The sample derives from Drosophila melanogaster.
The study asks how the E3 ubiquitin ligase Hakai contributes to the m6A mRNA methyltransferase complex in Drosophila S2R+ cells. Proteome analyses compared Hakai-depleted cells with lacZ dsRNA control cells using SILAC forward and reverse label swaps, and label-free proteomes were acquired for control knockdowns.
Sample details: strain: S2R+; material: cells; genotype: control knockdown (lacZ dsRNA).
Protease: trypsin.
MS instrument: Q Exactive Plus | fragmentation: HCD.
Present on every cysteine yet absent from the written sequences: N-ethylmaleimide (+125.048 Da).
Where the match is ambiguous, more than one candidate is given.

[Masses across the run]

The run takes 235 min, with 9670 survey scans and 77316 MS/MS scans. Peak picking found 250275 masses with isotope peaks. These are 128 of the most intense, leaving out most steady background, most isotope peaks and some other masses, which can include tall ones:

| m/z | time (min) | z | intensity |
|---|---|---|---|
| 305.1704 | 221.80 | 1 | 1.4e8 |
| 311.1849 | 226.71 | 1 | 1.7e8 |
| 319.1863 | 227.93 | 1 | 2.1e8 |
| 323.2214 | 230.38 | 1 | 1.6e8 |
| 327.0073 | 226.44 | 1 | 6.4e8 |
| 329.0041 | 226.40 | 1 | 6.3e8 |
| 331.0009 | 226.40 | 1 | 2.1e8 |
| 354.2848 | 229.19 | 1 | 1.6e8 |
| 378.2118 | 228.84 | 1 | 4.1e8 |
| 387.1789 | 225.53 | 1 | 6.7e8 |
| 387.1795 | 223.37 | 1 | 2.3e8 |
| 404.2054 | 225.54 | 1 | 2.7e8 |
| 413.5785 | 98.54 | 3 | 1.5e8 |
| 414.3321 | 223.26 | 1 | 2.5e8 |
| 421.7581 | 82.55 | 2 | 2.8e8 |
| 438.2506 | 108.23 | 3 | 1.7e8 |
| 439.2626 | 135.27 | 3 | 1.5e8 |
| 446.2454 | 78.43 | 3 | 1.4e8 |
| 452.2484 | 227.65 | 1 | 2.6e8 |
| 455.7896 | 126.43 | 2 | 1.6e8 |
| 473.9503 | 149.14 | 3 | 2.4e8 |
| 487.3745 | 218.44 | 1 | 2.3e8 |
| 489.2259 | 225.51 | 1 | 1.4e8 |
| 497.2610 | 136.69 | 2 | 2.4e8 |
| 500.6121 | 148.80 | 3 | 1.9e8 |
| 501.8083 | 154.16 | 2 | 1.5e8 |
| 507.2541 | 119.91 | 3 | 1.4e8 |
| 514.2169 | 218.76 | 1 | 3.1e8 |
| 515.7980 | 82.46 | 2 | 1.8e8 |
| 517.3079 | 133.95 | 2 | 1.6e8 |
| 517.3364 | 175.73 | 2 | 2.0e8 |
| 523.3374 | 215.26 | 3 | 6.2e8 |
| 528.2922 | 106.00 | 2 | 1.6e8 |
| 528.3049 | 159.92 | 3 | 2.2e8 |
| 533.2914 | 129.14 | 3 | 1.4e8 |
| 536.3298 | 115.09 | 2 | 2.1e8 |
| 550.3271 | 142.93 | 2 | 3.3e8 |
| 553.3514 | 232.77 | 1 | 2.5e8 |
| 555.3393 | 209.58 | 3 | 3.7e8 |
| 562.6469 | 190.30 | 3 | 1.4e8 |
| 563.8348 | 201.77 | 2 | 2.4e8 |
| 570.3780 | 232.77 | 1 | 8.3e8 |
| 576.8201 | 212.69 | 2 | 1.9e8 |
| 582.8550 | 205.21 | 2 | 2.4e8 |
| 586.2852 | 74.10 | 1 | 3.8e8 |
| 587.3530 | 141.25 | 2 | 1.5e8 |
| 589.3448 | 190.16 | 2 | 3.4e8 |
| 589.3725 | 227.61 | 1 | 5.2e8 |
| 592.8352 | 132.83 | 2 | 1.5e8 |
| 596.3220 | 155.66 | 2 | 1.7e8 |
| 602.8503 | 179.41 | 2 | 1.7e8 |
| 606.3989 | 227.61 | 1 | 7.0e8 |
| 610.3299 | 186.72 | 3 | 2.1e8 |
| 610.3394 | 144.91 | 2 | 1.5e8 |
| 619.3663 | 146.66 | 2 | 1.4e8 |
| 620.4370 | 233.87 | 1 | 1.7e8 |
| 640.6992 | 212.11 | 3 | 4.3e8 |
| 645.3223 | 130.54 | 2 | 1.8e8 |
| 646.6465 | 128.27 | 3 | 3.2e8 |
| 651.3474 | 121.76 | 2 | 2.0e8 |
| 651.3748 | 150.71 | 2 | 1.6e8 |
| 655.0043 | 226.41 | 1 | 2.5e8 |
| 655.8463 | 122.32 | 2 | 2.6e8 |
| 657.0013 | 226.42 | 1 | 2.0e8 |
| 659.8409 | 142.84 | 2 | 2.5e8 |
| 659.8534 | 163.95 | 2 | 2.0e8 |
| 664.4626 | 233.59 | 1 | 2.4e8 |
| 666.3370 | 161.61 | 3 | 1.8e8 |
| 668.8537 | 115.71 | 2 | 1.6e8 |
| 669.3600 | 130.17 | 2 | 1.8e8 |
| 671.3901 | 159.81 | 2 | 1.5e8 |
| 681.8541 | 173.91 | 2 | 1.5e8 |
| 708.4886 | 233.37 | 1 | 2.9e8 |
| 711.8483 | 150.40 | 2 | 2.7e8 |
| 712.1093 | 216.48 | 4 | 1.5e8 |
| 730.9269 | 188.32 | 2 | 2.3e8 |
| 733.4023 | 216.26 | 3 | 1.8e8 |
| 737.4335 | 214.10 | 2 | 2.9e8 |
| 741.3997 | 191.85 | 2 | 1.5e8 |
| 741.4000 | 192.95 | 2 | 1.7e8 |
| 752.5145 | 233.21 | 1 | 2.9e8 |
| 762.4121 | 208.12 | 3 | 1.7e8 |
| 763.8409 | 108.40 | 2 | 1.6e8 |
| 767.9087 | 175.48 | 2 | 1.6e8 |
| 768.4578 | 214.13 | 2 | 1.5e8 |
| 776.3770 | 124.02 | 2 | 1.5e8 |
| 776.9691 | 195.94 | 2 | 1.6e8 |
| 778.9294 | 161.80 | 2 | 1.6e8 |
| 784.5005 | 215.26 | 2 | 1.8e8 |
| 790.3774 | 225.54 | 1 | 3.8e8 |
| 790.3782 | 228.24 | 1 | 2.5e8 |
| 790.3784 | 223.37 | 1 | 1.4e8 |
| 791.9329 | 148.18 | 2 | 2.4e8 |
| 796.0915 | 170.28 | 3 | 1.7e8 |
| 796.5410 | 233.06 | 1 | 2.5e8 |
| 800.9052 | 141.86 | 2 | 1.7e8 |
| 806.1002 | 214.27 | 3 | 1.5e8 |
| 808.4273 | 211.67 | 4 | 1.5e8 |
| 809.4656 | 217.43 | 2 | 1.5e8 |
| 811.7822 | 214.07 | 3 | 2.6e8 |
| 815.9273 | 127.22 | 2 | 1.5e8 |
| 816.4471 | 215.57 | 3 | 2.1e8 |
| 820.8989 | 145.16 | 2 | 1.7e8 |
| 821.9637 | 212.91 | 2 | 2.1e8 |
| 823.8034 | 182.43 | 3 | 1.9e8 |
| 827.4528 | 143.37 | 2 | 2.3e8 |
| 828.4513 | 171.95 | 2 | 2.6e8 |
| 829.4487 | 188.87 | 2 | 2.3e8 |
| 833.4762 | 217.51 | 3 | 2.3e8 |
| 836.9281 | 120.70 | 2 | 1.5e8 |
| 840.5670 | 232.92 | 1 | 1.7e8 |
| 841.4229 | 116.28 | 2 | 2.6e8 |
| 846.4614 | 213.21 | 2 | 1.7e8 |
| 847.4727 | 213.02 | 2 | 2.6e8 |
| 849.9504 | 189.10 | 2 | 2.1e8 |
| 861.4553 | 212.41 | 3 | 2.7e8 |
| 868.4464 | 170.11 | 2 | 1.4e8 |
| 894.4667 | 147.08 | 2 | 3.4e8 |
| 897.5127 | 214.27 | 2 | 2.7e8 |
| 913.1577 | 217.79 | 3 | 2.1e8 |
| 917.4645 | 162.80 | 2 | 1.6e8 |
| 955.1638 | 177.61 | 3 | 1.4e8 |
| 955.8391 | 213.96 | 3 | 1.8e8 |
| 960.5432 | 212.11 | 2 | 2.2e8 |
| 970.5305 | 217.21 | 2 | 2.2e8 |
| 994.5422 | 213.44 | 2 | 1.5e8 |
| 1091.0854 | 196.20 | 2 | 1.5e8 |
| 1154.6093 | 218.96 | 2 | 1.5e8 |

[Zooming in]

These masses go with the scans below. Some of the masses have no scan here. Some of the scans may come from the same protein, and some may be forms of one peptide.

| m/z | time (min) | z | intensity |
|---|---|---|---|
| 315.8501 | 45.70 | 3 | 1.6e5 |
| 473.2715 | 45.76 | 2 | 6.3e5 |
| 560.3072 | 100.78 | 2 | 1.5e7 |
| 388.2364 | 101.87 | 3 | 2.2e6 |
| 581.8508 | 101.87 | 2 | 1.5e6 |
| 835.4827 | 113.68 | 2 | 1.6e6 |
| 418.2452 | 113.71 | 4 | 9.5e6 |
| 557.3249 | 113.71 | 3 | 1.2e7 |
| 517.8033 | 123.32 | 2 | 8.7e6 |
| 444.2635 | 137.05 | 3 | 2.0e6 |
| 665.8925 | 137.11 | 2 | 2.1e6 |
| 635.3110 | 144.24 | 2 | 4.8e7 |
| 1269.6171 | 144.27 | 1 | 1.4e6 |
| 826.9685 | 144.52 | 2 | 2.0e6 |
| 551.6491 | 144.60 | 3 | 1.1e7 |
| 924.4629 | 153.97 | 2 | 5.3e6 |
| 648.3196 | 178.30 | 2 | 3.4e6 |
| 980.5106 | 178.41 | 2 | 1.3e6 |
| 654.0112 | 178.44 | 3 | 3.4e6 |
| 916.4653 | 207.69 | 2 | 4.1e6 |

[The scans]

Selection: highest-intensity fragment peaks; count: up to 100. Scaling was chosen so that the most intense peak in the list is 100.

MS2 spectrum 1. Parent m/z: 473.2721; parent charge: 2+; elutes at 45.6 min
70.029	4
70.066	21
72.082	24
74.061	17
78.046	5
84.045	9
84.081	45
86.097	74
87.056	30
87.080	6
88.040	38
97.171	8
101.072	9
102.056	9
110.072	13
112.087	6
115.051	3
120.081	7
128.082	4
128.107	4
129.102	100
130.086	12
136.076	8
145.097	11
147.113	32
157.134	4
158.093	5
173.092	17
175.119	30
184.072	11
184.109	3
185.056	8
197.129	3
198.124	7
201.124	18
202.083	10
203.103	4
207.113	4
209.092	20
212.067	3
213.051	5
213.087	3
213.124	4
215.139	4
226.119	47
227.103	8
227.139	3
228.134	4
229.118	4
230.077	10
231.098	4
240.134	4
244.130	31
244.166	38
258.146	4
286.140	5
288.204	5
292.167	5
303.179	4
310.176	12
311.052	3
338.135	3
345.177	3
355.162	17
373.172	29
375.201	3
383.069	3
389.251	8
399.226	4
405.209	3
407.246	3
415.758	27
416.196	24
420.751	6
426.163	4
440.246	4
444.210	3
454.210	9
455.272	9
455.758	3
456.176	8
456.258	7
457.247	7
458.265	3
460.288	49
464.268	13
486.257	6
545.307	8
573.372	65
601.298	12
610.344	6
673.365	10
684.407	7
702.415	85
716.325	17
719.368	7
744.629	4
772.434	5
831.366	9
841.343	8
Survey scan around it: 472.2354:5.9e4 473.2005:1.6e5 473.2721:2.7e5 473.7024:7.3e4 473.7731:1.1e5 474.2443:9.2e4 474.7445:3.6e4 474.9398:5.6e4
Peak labels: 175.119 is y1 +R; 288.204 is y2 +L; 389.251 is y3 +T; 460.288 is y4 +A; 573.372 is y5 +I; 702.415 is y6 +E; 415.758 is y7++ +K; 244.130 is b2 +DK; 373.172 is b3 +E; 486.257 is b4 +I; 158.093 is y1-NH3; 684.407 is y6-H2O; 407.246 is y7-NH3++; 226.119 is b2-H2O; 227.103 is b2-NH3; 355.162 is b3-H2O; 88.040 is a1; 345.177 is a3; 458.265 is a4; 464.268 is prec-H2O++; 145.097 is internal AT-CO; 173.092 is internal AT; 197.129 is internal TL-H2O; 215.139 is internal TL; 240.134 is internal KE-H2O; 258.146 is internal KE; 74.061 is Imm-T; 84.045 is Imm-E-H2O; 84.081 is Imm-K-NH3; 86.097 is Imm-L/I; 102.056 is Imm-E; 112.087 is Imm-R-NH3
Call: DKEIATLR
Match confidence: 99%
Alternatives: none

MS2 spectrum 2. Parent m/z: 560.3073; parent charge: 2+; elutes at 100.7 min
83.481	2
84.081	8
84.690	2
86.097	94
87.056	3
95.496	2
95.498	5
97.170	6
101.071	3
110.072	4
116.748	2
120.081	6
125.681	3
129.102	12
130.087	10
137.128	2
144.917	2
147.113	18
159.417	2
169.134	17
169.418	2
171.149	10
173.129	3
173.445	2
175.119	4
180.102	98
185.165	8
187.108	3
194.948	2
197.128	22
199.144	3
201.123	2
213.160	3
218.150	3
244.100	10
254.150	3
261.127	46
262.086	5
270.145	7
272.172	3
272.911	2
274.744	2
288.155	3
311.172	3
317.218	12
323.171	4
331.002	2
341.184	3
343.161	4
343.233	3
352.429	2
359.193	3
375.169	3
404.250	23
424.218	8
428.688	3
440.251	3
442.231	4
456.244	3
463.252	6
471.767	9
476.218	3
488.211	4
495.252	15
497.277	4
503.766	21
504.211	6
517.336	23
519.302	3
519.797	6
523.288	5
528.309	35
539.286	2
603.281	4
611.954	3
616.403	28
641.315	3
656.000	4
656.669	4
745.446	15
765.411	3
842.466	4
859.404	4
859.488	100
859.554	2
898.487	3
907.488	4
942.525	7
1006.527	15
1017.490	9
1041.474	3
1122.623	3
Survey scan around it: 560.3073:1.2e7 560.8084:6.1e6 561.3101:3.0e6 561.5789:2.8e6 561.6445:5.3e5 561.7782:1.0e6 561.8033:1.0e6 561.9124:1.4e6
Peak labels: 147.113 is y1 +K; 317.218 is y3 +GI; 404.250 is y4 +S; 517.336 is y5 +L; 616.403 is y6 +V; 745.446 is y7 +E; 859.488 is y8 +N; 1006.527 is y9 +M(+15.99); 503.766 is y9++; 261.127 is b2 +LM(+15.99); 375.169 is b3 +N; 504.211 is b4 +E; 603.281 is b5 +V; 129.102 is y1-H2O; 130.087 is y1-NH3; 842.466 is y8-NH3; 942.525 is y9-CH4SO; 471.767 is y9-CH4SO++; 495.252 is y9-NH3++; 197.128 is b2-CH4SO; 311.172 is b3-CH4SO; 539.286 is b5-CH4SO; 476.218 is a4; 528.309 is prec-CH4SO++; 173.129 is internal LS-CO; 185.165 is internal VL-CO; 201.123 is internal LS; 213.160 is internal VL; 262.086 is internal M(+15.99)N; 343.161 is internal NEV; 456.244 is internal NEVL; 84.081 is Imm-K-NH3; 86.097 is Imm-L/I; 87.056 is Imm-N
Call: LM(+15.99)NEVLSGIK
Match confidence: 99%
Alternatives: none

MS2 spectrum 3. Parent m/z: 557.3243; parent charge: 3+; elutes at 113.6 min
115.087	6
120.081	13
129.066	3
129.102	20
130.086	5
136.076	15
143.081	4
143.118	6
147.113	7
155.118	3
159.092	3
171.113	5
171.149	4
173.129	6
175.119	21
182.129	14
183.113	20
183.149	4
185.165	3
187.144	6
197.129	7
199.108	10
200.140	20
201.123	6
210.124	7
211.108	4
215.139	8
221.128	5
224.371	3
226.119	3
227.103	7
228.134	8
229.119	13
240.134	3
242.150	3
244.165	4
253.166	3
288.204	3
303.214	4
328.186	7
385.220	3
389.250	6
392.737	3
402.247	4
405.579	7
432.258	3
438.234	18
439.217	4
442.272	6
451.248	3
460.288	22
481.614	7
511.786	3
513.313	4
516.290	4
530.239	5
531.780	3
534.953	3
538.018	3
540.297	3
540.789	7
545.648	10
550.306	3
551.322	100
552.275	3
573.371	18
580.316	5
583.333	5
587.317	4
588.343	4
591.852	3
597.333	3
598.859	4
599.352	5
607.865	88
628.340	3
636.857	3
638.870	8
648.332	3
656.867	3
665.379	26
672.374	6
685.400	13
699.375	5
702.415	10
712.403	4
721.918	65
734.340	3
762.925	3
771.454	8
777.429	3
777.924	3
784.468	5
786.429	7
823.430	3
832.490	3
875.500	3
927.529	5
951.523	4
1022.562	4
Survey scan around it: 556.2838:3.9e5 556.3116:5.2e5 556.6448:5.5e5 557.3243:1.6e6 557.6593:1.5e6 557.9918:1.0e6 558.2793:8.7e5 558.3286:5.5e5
Against scan 1, this peptide measures about 724.42 Da heavier. Shared peaks include that scan's y1, y2, y3, y4, y5 and y6.
Peak labels: 175.119 is y1 +R; 288.204 is y2 +L; 389.250 is y3 +T; 460.288 is y4 +A; 573.371 is y5 +I; 702.415 is y6 +E; 551.322 is y9++ +RDK; 607.865 is y10++ +I; 665.379 is y11++ +D; 721.918 is y12++ +L; 481.614 is y12+++; 771.454 is y13++ +V; 228.134 is b2 +QV; 442.272 is y4-H2O; 927.529 is y8-H2O; 598.859 is y10-H2O++; 599.352 is y10-NH3++; 656.867 is y11-NH3++; 210.124 is b2-H2O; 211.108 is b2-NH3; 438.234 is b4-H2O; 439.217 is b4-NH3; 823.430 is b7-NH3; 951.523 is b8-NH3; 540.297 is b9-H2O++; 540.789 is b9-NH3++; 597.333 is b10-NH3++; 200.140 is a2; 187.144 is internal TL-CO; 197.129 is internal TL-H2O; 201.123 is internal LD-CO; 215.139 is internal TL; 229.119 is internal LD; 328.186 is internal VLD; 385.220 is internal DIR; 513.313 is internal IRDK
Call: QVLDIRDKEIATLR
Match confidence: 99%
Alternatives: none

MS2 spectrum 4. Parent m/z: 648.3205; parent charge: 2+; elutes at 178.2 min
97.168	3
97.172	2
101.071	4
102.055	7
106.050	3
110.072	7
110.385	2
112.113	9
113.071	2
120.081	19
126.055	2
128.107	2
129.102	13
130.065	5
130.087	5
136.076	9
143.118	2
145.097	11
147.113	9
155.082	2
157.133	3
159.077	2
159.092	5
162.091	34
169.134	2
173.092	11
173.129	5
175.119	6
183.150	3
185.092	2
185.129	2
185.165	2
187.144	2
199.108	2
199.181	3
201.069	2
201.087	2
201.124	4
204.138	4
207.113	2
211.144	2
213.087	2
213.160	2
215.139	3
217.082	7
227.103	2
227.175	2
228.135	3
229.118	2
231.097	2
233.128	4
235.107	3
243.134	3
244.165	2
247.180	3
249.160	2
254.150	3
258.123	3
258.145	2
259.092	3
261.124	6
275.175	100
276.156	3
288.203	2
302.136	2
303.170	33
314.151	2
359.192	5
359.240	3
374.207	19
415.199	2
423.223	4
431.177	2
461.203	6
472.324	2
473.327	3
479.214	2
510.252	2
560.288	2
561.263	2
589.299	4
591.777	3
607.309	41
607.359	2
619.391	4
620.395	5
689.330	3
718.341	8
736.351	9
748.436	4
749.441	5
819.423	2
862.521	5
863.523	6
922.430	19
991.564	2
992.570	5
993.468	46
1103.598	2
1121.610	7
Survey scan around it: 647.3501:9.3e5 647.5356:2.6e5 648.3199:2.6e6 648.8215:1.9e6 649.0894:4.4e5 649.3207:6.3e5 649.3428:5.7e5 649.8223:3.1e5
Peak labels: 147.113 is y1 +K; 276.156 is y2 +E; 423.223 is y3 +F; 510.252 is y4 +S; 607.309 is y5 +P; 736.351 is y6 +E; 922.430 is y7 +W; 993.468 is y8 +A; 303.170 is b2 +(+26.02)-LY; 374.207 is b3 +A; 560.288 is b4 +W; 689.330 is b5 +E; 129.102 is y1-H2O; 130.087 is y1-NH3; 258.145 is y2-H2O; 589.299 is y5-H2O; 718.341 is y6-H2O; 112.113 is a1; 275.175 is a2; 185.092 is internal PS; 199.108 is internal EP-CO; 207.113 is internal YA-CO; 227.103 is internal EP; 235.107 is internal YA; 258.123 is internal AW; 461.203 is internal EPSF; 102.055 is Imm-E; 120.081 is Imm-F; 136.076 is Imm-Y; 159.092 is Imm-W
Call: (+26.02)-LYAWEPSFEK
Match confidence: 75%
Alternatives: none

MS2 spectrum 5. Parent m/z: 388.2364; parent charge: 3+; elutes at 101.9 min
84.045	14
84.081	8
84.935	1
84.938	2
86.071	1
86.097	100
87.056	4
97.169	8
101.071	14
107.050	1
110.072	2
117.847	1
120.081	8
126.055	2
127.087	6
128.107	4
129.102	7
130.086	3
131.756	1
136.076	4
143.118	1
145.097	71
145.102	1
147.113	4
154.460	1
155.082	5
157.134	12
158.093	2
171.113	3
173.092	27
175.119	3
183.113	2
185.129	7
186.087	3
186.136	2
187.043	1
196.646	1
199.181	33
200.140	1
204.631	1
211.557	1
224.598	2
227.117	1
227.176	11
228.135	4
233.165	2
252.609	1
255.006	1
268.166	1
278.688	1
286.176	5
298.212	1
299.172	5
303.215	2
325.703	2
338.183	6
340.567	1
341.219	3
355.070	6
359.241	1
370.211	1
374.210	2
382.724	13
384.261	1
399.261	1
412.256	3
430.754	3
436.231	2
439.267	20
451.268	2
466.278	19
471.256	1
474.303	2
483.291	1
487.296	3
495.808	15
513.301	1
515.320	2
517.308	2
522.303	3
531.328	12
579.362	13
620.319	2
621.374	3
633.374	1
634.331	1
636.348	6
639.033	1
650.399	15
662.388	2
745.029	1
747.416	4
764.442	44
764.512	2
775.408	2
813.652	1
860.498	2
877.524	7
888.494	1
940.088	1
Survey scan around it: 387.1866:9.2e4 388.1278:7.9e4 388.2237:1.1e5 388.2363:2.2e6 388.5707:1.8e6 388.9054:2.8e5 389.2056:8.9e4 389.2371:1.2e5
Peak labels: 147.113 is y1 +K; 303.215 is y2 +R; 466.278 is y3 +Y; 579.362 is y4 +I; 650.399 is y5 +A; 325.703 is y5++; 764.442 is y6 +N; 382.724 is y6++; 877.524 is y7 +I; 439.267 is y7++; 495.808 is y8++ +L; 531.328 is y9++ +A; 173.092 is b2 +TA; 286.176 is b3 +L; 399.261 is b4 +I; 513.301 is b5 +N; 129.102 is y1-H2O; 130.086 is y1-NH3; 633.374 is y5-NH3; 747.416 is y6-NH3; 374.210 is y6-NH3++; 430.754 is y7-NH3++; 487.296 is y8-NH3++; 155.082 is b2-H2O; 268.166 is b3-H2O; 145.097 is a2; 157.134 is internal AL-CO; 158.093 is internal NA-CO; 185.129 is internal AL; 186.087 is internal NA; 199.181 is internal LI-CO; 200.140 is internal IN-CO; 227.176 is internal LI; 228.135 is internal IN; 298.212 is internal ALI; 299.172 is internal INA; 341.219 is internal LIN; 412.256 is internal ALIN; 84.081 is Imm-K-NH3; 86.097 is Imm-L/I; 87.056 is Imm-N; 136.076 is Imm-Y
Call: TALINAIYRK
Match confidence: 99%
Alternatives: none

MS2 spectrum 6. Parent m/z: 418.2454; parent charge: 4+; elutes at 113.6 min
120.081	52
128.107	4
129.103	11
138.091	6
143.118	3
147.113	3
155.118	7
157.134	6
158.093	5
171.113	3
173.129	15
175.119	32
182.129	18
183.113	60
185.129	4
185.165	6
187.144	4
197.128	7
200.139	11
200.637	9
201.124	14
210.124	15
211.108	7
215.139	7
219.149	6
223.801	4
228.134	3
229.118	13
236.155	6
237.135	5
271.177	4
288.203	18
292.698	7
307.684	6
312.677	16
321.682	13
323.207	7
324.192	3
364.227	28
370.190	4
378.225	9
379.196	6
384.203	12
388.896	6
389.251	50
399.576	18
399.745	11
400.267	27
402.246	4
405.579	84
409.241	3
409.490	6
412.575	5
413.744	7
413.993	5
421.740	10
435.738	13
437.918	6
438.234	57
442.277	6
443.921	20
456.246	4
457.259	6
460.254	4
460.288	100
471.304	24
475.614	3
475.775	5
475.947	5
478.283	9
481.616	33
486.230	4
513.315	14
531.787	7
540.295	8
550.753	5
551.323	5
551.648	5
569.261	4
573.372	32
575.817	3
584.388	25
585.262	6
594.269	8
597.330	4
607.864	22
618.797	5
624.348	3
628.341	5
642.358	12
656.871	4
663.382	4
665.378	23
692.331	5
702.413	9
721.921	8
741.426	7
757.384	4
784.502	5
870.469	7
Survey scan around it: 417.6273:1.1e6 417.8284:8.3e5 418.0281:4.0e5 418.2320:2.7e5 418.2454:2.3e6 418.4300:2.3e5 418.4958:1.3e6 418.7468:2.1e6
The same neutral mass as scan 3, in a different charge state and at about the same time. Shared peaks include that scan's y4, y5, y6, y9++, y10++, y11++, y12++ and y12+++.
Peak labels: 175.119 is y1 +R; 288.203 is y2 +L; 389.251 is y3 +T; 460.288 is y4 +A; 573.372 is y5 +I; 702.413 is y6 +E; 551.323 is y9++ +RDK; 607.864 is y10++ +I; 405.579 is y10+++; 665.378 is y11++ +D; 443.921 is y11+++; 721.921 is y12++ +L; 481.616 is y12+++; 228.134 is b2 +QV; 456.246 is b4 +LD; 158.093 is y1-NH3; 271.177 is y2-NH3; 442.277 is y4-H2O; 656.871 is y11-NH3++; 210.124 is b2-H2O; 211.108 is b2-NH3; 323.207 is b3-H2O; 324.192 is b3-NH3; 438.234 is b4-H2O; 475.775 is b8-H2O++; 540.295 is b9-H2O++; 597.330 is b10-NH3++; 200.139 is a2; 413.744 is prec-H2O++++; 413.993 is prec-NH3++++; 157.134 is internal IA-CO; 185.129 is internal IA; 187.144 is internal TL-CO; 197.128 is internal TL-H2O; 201.124 is internal LD-CO; 215.139 is internal TL; 229.118 is internal LD; 513.315 is internal IRDK
Call: QVLDIRDKEIATLR
Match confidence: 99%
Alternatives: none
Likely co-fragmented peptide: FVHFVGHM(+15.99)ESITVLAPKR, charge 5, m/z 417.63; its peaks: 384.203 is b3; 400.267 is y3; 471.304 is y4; 584.388 is y5; 784.502 is y7

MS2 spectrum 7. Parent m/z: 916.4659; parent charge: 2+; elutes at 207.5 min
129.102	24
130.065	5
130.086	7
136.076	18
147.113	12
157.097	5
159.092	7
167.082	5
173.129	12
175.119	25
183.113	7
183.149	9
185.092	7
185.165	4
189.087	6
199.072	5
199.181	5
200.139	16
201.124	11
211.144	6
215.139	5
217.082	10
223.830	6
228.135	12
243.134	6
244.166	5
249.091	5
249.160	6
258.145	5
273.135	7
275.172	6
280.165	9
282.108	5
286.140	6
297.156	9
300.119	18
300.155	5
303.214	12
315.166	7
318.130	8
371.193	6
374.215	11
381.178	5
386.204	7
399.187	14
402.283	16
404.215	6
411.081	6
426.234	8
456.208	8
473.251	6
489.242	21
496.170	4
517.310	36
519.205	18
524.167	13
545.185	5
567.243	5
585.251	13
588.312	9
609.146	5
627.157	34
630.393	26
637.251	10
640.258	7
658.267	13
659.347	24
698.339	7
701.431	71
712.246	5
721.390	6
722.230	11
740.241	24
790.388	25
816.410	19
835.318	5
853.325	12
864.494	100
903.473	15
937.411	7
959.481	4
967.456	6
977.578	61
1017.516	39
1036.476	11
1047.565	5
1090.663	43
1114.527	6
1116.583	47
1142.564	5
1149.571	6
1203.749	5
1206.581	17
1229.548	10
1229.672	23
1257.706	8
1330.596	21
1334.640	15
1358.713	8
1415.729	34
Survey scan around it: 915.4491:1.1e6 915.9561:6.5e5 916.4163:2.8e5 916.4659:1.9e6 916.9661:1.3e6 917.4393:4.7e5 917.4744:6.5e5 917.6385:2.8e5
Peak labels: 175.119 is y1 +R; 374.215 is y3 +AQ; 489.242 is y4 +D; 588.312 is y5 +V; 659.347 is y6 +A; 790.388 is y7 +M; 903.473 is y8 +L; 1017.516 is y9 +N; 1116.583 is y10 +V; 1229.672 is y11 +I; 1358.713 is y12 +E; 1415.729 is y13 +G; 217.082 is b2 +ES; 318.130 is b3 +T; 199.072 is b2-H2O; 300.119 is b3-H2O; 399.187 is b4-H2O; 456.208 is b5-H2O; 585.251 is b6-H2O; 698.339 is b7-H2O; 189.087 is a2; 258.145 is internal TVG; 286.140 is internal VGE; 300.155 is internal GEI
Call: ESTVGEIVNLMAVDAQR
Match confidence: 99%
Alternatives: none

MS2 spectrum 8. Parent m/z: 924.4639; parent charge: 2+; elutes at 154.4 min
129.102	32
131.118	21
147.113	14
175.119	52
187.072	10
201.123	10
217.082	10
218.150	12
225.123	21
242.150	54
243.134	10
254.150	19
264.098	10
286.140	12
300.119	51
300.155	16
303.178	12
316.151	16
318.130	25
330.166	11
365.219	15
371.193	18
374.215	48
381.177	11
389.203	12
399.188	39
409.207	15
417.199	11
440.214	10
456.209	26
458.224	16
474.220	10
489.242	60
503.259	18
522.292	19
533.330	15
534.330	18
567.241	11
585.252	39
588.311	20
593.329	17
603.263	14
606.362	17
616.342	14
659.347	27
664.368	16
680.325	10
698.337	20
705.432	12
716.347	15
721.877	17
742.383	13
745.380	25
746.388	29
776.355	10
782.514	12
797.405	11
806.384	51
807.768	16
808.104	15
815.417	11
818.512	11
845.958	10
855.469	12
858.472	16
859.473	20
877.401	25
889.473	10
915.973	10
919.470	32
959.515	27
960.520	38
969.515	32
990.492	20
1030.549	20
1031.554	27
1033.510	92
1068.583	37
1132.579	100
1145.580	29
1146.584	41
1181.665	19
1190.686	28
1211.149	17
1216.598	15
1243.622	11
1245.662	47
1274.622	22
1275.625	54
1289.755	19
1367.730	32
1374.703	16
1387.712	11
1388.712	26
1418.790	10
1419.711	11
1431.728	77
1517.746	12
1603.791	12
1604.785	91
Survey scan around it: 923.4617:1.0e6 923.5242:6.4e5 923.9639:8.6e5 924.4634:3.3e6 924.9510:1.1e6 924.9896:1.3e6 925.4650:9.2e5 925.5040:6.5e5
Relative to scan 7, this peptide measures about 16.00 Da heavier. Shared peaks include scan 7's b2, b3, y1, y3, y4, y5 and y6. Shifted by that mass: that scan's y7 to 806.384, y8 to 919.470, y9 to 1033.510, y10 to 1132.579, y11 to 1245.662.
Peak labels: 175.119 is y1 +R; 303.178 is y2 +Q; 374.215 is y3 +A; 489.242 is y4 +D; 588.311 is y5 +V; 659.347 is y6 +A; 806.384 is y7 +M(+15.99); 919.470 is y8 +L; 1033.510 is y9 +N; 1132.579 is y10 +V; 1245.662 is y11 +I; 1374.703 is y12 +E; 1431.728 is y13 +G; 217.082 is b2 +ES; 318.130 is b3 +T; 417.199 is b4 +V; 474.220 is b5 +G; 603.263 is b6 +E; 716.347 is b7 +I; 815.417 is b8 +V; 742.383 is y7-CH4SO; 855.469 is y8-CH4SO; 969.515 is y9-CH4SO; 1068.583 is y10-CH4SO; 1181.665 is y11-CH4SO; 1367.730 is y13-CH4SO; 300.119 is b3-H2O; 399.188 is b4-H2O; 456.209 is b5-H2O; 585.252 is b6-H2O; 698.337 is b7-H2O; 797.405 is b8-H2O; 389.203 is a4; 286.140 is internal VGE; 300.155 is internal GEI
Call: ESTVGEIVNLM(+15.99)AVDAQR
Match confidence: 99%
Alternatives: none
Likely co-fragmented peptide: IQSELEDATIELEAQR, charge 2, m/z 922.96; its peaks: 242.150 is b2; 458.224 is b4; 503.259 is y4; 616.342 is y5; 745.380 is y6; 858.472 is y7; 959.515 is y8; 1030.549 is y9; 1145.580 is y10; 1274.622 is y11; 1387.712 is y12; 1603.791 is y14

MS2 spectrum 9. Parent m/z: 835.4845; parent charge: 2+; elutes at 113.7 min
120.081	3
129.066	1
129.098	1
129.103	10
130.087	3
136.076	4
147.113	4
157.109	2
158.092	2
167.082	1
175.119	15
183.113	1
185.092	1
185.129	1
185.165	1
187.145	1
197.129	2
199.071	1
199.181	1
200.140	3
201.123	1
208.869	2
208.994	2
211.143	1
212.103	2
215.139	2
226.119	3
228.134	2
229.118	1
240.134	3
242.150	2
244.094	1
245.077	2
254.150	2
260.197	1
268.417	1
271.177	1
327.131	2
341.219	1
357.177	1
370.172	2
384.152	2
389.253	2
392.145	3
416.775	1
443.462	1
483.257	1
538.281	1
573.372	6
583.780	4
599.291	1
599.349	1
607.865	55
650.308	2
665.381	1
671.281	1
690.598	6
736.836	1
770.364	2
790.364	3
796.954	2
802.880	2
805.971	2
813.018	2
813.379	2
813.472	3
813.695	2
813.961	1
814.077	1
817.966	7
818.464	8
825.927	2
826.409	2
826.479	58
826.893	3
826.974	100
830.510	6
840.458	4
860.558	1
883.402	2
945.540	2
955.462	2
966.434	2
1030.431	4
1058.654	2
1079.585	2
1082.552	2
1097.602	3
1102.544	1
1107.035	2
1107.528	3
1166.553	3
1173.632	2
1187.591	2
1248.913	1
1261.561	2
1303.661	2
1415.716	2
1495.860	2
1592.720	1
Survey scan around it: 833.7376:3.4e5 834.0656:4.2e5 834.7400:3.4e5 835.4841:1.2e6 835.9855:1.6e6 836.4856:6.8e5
Same neutral mass as scan 6, at another charge and at about the same time. Recurring here: that scan's b2, y1, y3, y5, y10++ and y11++.
Peak labels: 175.119 is y1 +R; 389.253 is y3 +TL; 573.372 is y5 +IA; 830.510 is y7 +KE; 945.540 is y8 +D; 607.865 is y10++ +IR; 665.381 is y11++ +D; 228.134 is b2 +QV; 341.219 is b3 +L; 840.458 is b7; 1097.602 is b9 +KE; 1495.860 is b13; 157.109 is y1-H2O; 158.092 is y1-NH3; 271.177 is y2-NH3; 599.349 is y10-NH3++; 1079.585 is b9-H2O; 200.140 is a2; 826.479 is prec-H2O++; 826.974 is prec-NH3++; 185.129 is internal IA; 187.145 is internal TL-CO; 197.129 is internal TL-H2O; 201.123 is internal LD-CO; 215.139 is internal TL; 229.118 is internal LD
Call: QVLDIRDKEIATLR
Match confidence: 99%
Alternatives: none

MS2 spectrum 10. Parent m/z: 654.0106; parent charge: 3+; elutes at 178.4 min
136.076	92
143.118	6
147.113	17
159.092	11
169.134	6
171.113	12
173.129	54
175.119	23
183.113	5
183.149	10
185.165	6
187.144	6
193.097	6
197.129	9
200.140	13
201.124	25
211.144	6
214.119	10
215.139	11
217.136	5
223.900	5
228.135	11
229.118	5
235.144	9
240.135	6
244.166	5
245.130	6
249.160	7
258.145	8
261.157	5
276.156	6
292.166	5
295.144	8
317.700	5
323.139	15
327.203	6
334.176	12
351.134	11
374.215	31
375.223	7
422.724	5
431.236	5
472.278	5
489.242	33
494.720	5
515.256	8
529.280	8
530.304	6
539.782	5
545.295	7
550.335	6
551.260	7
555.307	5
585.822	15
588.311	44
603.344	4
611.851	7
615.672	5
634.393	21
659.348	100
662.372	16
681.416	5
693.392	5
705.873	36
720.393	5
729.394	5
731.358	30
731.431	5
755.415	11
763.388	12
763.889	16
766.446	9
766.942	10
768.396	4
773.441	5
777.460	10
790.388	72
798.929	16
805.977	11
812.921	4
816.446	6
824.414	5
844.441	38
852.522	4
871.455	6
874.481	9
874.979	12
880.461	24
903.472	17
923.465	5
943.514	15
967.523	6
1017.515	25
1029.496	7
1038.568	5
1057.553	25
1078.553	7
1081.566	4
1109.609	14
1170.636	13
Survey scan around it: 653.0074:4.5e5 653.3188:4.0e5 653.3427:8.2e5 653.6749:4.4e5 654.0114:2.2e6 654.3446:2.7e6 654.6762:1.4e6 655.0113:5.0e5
Against scan 7, the neutral mass is about 128.09 Da heavier. Recurring here: that scan's y1, y3, y4, y5, y6, y7, y8 and y9.
Peak labels: 175.119 is y1 +R; 374.215 is y3 +AQ; 489.242 is y4 +D; 588.311 is y5 +V; 659.348 is y6 +A; 790.388 is y7 +M; 903.472 is y8 +L; 1017.515 is y9 +N; 258.145 is b2 +KE; 545.295 is b5 +STV; 731.358 is b7 +GE; 844.441 is b8 +I; 422.724 is b8++; 943.514 is b9 +V; 1057.553 is b10 +N; 529.280 is b10++; 1170.636 is b11 +L; 585.822 is b11++; 240.135 is b2-H2O; 816.446 is a8; 327.203 is internal IVN
Call: KESTVGEIVNLMAVDAQR
Match confidence: 99%
Alternatives: none
Likely co-fragmented peptide: VHSILPLETATAAWPVEK, charge 3, m/z 654.69; its peaks: 147.113 is y1; 276.156 is y2; 375.223 is y3; 472.278 is y4; 550.335 is b5; 729.394 is y6

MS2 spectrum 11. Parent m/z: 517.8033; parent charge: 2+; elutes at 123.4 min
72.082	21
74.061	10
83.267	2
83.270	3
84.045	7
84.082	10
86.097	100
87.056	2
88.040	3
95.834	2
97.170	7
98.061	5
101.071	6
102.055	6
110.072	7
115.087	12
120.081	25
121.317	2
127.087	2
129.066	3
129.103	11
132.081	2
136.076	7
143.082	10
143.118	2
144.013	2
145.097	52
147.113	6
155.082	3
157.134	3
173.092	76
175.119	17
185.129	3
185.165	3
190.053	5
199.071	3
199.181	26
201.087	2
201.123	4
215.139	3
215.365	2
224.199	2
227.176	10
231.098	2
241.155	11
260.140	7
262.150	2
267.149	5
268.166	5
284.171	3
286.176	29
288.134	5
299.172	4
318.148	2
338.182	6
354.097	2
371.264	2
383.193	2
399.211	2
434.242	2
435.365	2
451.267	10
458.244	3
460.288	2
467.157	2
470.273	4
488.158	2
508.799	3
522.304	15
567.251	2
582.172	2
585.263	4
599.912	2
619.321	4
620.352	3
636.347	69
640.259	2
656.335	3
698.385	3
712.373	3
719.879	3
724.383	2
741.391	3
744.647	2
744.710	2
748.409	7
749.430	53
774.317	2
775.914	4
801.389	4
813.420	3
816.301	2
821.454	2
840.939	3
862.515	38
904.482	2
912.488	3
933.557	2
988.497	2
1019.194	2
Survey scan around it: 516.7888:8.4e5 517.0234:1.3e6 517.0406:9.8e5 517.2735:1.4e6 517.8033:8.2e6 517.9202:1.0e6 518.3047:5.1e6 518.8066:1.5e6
Against scan 5, the neutral mass is about 128.10 Da lighter. The peaks in common include that scan's b2 and b3. Shifted by that mass: scan 5's y2 to 175.119 (y1 here), y3 to 338.182 (y2 here), y4 to 451.267 (y3 here), y5 to 522.304 (y4 here), y6 to 636.347 (y5 here).
Peak labels: 175.119 is y1 +R; 338.182 is y2 +Y; 451.267 is y3 +I; 522.304 is y4 +A; 636.347 is y5 +N; 749.430 is y6 +I; 862.515 is y7 +L; 933.557 is y8 +A; 173.092 is b2 +TA; 286.176 is b3 +L; 434.242 is y3-NH3; 619.321 is y5-NH3; 155.082 is b2-H2O; 268.166 is b3-H2O; 74.061 is a1; 145.097 is a2; 508.799 is prec-H2O++; 157.134 is internal AL-CO; 185.129 is internal AL; 199.181 is internal LI-CO; 227.176 is internal LI; 299.172 is internal INA; 86.097 is Imm-L/I; 87.056 is Imm-N; 136.076 is Imm-Y
Call: TALINAIYR
Match confidence: 99%
Alternatives: none
Likely co-fragmented peptide: FFDTEVTAEIHSR, charge 3, m/z 517.92; its peaks: 262.150 is y2; 399.211 is y3; 640.259 is b5; 712.373 is y6; 813.420 is y7; 912.488 is y8

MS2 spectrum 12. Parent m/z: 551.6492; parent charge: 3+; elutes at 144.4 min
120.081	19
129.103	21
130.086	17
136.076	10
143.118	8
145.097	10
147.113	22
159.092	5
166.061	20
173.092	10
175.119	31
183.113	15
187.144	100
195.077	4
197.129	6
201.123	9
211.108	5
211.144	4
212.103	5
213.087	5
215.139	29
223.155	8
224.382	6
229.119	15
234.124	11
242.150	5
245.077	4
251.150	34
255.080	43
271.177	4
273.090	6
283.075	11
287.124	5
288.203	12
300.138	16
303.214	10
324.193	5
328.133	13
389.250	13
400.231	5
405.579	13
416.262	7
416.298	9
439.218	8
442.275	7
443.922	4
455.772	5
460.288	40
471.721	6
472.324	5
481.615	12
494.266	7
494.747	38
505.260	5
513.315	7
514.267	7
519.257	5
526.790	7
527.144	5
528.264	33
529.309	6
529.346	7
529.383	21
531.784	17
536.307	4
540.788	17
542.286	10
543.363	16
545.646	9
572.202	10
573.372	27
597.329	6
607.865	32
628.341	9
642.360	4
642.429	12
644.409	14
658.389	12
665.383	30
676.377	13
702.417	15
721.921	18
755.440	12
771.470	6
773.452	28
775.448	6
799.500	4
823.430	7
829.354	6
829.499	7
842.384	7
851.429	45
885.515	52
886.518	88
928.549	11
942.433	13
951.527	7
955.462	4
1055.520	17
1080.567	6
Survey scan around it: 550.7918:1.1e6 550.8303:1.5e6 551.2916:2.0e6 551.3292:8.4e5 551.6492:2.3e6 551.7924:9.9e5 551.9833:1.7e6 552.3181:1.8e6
Against scan 3, this peptide measures about 17.03 Da lighter. The peaks in common include that scan's y3, y4, y5, y6, y10++, y11++, y12++ and y12+++. Moved by the same mass: that scan's b2 to 211.108.
Peak labels: 175.119 is y1 +R; 288.203 is y2 +L; 389.250 is y3 +T; 460.288 is y4 +A; 573.372 is y5 +I; 702.417 is y6 +E; 607.865 is y10++; 665.383 is y11++ +D; 443.922 is y11+++; 721.921 is y12++ +L; 481.615 is y12+++; 211.108 is b2 +(-17.03)-QV; 324.193 is b3 +L; 439.218 is b4 +D; 823.430 is b7 +IRD; 951.527 is b8 +K; 1080.567 is b9 +E; 540.788 is b9++; 597.329 is b10++ +I; 271.177 is y2-NH3; 442.275 is y4-H2O; 531.784 is b9-H2O++; 183.113 is a2; 545.646 is prec-H2O+++; 400.231 is internal RDK; 513.315 is internal IRDK
Call: (-17.03)-QVLDIRDKEIATLR
Match confidence: 99%
Alternatives: none
Likely co-fragmented peptide: CVEDLLRK, charge 2, m/z 550.79; its peaks: 147.113 is y1; 303.214 is y2; 328.133 is b2; 416.298 is y3; 529.383 is y4; 572.202 is b4; 644.409 is y5; 773.452 is y6

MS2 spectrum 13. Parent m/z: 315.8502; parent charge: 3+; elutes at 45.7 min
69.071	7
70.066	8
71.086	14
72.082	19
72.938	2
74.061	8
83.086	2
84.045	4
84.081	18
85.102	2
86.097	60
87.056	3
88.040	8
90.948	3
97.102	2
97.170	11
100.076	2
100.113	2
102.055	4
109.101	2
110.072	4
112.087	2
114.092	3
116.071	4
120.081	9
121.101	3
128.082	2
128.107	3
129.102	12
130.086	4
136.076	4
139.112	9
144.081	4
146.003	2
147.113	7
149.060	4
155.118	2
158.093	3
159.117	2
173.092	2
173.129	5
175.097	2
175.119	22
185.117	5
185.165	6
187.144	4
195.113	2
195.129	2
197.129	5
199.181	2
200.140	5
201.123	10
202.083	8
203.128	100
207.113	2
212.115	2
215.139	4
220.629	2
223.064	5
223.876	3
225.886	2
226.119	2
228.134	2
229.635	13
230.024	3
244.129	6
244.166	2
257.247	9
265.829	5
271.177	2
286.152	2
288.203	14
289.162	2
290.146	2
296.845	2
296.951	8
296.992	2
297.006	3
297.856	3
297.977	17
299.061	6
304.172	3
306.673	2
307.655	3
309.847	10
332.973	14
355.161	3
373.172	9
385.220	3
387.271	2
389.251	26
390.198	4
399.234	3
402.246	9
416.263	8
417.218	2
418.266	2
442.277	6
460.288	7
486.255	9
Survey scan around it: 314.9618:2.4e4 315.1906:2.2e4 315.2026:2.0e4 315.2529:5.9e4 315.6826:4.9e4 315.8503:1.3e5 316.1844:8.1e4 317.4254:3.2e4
The same neutral mass as scan 1, in a different charge state and at about the same time. Recurring here: that scan's b2, b3, b4, y1, y2, y3 and y4.
Peak labels: 175.119 is y1 +R; 288.203 is y2 +L; 389.251 is y3 +T; 195.129 is y3++; 460.288 is y4 +A; 244.129 is b2 +DK; 373.172 is b3 +E; 486.255 is b4 +I; 158.093 is y1-NH3; 271.177 is y2-NH3; 442.277 is y4-H2O; 226.119 is b2-H2O; 355.161 is b3-H2O; 88.040 is a1; 309.847 is prec-H2O+++; 74.061 is Imm-T; 84.045 is Imm-E-H2O; 84.081 is Imm-K-NH3; 86.097 is Imm-L/I; 102.055 is Imm-E; 112.087 is Imm-R-NH3
Call: DKEIATLR
Match confidence: 98%
Alternatives: none

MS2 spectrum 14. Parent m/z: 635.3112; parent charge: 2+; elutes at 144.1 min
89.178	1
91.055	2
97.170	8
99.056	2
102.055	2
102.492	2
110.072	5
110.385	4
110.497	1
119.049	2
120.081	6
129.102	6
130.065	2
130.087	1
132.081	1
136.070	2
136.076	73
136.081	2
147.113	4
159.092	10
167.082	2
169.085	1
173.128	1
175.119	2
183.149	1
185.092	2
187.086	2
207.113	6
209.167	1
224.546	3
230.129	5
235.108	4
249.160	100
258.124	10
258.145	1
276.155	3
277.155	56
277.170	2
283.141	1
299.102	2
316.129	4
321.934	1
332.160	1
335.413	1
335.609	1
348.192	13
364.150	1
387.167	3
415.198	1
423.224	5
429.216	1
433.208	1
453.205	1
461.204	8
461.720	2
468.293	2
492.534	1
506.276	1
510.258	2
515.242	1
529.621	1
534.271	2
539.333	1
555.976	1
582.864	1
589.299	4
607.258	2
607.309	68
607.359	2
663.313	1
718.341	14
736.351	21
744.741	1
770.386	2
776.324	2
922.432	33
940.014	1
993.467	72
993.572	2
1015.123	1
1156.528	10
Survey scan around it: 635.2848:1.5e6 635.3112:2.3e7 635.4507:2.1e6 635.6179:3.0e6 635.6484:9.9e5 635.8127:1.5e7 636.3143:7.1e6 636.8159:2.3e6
Peak labels: 147.113 is y1 +K; 276.155 is y2 +E; 423.224 is y3 +F; 510.258 is y4 +S; 607.309 is y5 +P; 736.351 is y6 +E; 922.432 is y7 +W; 461.720 is y7++; 993.467 is y8 +A; 1156.528 is y9 +Y; 277.155 is b2 +LY; 348.192 is b3 +A; 534.271 is b4 +W; 663.313 is b5 +E; 129.102 is y1-H2O; 130.087 is y1-NH3; 258.145 is y2-H2O; 589.299 is y5-H2O; 718.341 is y6-H2O; 453.205 is y7-NH3++; 249.160 is a2; 506.276 is a4; 167.082 is internal PS-H2O; 185.092 is internal PS; 207.113 is internal YA-CO; 230.129 is internal AW-CO; 235.108 is internal YA; 258.124 is internal AW; 316.129 is internal WE; 332.160 is internal PSF; 364.150 is internal SFE; 387.167 is internal AWE; 461.204 is internal EPSF; 102.055 is Imm-E; 120.081 is Imm-F; 136.076 is Imm-Y; 159.092 is Imm-W
Call: LYAWEPSFEK
Match confidence: 99%
Alternatives: none

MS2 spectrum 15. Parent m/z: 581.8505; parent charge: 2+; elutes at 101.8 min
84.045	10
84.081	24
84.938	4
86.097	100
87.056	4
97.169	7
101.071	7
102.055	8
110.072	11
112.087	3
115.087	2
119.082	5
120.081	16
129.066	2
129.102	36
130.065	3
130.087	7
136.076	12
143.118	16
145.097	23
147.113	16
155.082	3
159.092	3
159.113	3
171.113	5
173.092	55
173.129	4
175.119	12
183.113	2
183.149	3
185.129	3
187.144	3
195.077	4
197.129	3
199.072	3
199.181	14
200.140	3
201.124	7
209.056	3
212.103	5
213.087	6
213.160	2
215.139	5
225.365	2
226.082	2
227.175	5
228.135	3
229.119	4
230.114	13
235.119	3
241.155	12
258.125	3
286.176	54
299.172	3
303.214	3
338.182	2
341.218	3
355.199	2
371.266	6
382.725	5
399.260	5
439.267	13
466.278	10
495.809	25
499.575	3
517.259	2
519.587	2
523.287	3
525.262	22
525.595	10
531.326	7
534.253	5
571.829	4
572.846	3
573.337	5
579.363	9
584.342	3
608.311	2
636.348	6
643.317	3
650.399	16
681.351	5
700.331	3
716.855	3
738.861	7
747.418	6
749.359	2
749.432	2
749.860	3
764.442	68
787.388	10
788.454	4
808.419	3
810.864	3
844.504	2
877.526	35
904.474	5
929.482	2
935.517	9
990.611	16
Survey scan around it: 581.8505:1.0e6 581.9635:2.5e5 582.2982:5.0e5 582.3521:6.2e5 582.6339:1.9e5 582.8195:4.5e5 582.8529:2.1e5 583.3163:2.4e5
Same neutral mass as scan 5, at another charge and at about the same time. Shared peaks include scan 5's y4, y5, y6, y6++, y7, y7++, y8++ and y9++.
Peak labels: 147.113 is y1 +K; 303.214 is y2 +R; 466.278 is y3 +Y; 579.363 is y4 +I; 650.399 is y5 +A; 764.442 is y6 +N; 382.725 is y6++; 877.526 is y7 +I; 439.267 is y7++; 990.611 is y8 +L; 495.809 is y8++; 531.326 is y9++ +A; 173.092 is b2 +TA; 286.176 is b3 +L; 399.260 is b4 +I; 584.342 is b6 +NA; 129.102 is y1-H2O; 130.087 is y1-NH3; 747.418 is y6-NH3; 155.082 is b2-H2O; 145.097 is a2; 371.266 is a4; 572.846 is prec-H2O++; 573.337 is prec-NH3++; 185.129 is internal AL; 199.181 is internal LI-CO; 200.140 is internal IN-CO; 227.175 is internal LI; 228.135 is internal IN; 299.172 is internal INA; 341.218 is internal LIN; 84.081 is Imm-K-NH3; 86.097 is Imm-L/I; 87.056 is Imm-N; 112.087 is Imm-R-NH3; 136.076 is Imm-Y
Call: TALINAIYRK
Match confidence: 99%
Alternatives: none

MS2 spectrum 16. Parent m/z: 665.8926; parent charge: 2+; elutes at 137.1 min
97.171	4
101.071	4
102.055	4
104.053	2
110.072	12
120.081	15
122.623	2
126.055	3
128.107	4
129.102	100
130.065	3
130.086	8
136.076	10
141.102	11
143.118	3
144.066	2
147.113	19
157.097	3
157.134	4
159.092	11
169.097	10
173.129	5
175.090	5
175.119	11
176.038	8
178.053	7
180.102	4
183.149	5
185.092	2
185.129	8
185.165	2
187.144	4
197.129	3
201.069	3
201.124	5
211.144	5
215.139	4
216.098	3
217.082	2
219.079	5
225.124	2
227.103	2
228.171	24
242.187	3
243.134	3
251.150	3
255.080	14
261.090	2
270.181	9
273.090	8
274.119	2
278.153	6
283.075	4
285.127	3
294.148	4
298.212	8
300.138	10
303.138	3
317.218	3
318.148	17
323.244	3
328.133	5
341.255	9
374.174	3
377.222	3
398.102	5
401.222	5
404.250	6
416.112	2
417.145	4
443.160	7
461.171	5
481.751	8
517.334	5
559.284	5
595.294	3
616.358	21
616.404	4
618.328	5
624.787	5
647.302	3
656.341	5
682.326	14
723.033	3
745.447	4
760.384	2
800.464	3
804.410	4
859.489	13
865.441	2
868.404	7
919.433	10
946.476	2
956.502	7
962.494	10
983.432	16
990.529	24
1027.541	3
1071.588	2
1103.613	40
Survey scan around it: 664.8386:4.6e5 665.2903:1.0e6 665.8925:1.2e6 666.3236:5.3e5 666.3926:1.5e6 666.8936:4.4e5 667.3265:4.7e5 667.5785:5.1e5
Against scan 2, this peptide measures about 211.17 Da heavier. Shared peaks include that scan's y1, y3, y4, y5, y6, y7 and y8.
Peak labels: 147.113 is y1 +K; 317.218 is y3 +GI; 404.250 is y4 +S; 517.334 is y5 +L; 616.404 is y6 +V; 745.447 is y7 +E; 859.489 is y8 +N; 990.529 is y9 +M; 1103.613 is y10 +L; 616.358 is y11++ +K; 228.171 is b2 +VK; 341.255 is b3 +L; 1071.588 is b10; 129.102 is y1-H2O; 130.086 is y1-NH3; 242.187 is y2-H2O; 211.144 is b2-NH3; 323.244 is b3-H2O; 102.055 is Imm-E; 104.053 is Imm-M
Call: VKLMNEVLSGIK
Match confidence: 99%
Alternatives: none

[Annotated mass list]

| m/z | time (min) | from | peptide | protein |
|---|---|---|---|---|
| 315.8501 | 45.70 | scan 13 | DKEIATLR | MRP |
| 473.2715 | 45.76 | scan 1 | DKEIATLR | MRP |
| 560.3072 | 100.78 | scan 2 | LM(+15.99)NEVLSGIK | MRP |
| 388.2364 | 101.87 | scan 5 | TALINAIYRK | MRP |
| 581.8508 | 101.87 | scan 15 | TALINAIYRK | MRP |
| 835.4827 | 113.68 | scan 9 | QVLDIRDKEIATLR | MRP |
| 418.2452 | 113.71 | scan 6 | QVLDIRDKEIATLR | MRP |
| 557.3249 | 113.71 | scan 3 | QVLDIRDKEIATLR | MRP |
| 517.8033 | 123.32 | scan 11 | TALINAIYR | MRP |
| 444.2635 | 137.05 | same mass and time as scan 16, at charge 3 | VKLMNEVLSGIK | MRP |
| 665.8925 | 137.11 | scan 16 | VKLMNEVLSGIK | MRP |
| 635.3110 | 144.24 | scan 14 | LYAWEPSFEK | MRP |
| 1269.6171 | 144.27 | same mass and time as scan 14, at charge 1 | LYAWEPSFEK | MRP |
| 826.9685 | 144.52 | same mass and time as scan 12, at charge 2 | (-17.03)-QVLDIRDKEIATLR | MRP |
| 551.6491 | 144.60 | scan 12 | (-17.03)-QVLDIRDKEIATLR | MRP |
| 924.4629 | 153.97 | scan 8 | ESTVGEIVNLM(+15.99)AVDAQR | MRP |
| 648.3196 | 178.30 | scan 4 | (+26.02)-LYAWEPSFEK (uncertain) | MRP, if the peptide is right |
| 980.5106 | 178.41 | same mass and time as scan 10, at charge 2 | KESTVGEIVNLMAVDAQR | MRP |
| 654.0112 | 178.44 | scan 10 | KESTVGEIVNLMAVDAQR | MRP |
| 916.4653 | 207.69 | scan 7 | ESTVGEIVNLMAVDAQR | MRP |

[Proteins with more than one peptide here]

- Scans 1, 2, 3, 5, 6, 7, 8, 9, 10, 11, 12, 13, 14, 15 and 16: 9 peptides of ABC-type glutathione-S-conjugate transporter (MRP, Q8T9C5). These scans cover residues 406-415, 425-442, 511-522 and 526-549 of its 1548 residues. Scan 4 may belong here too.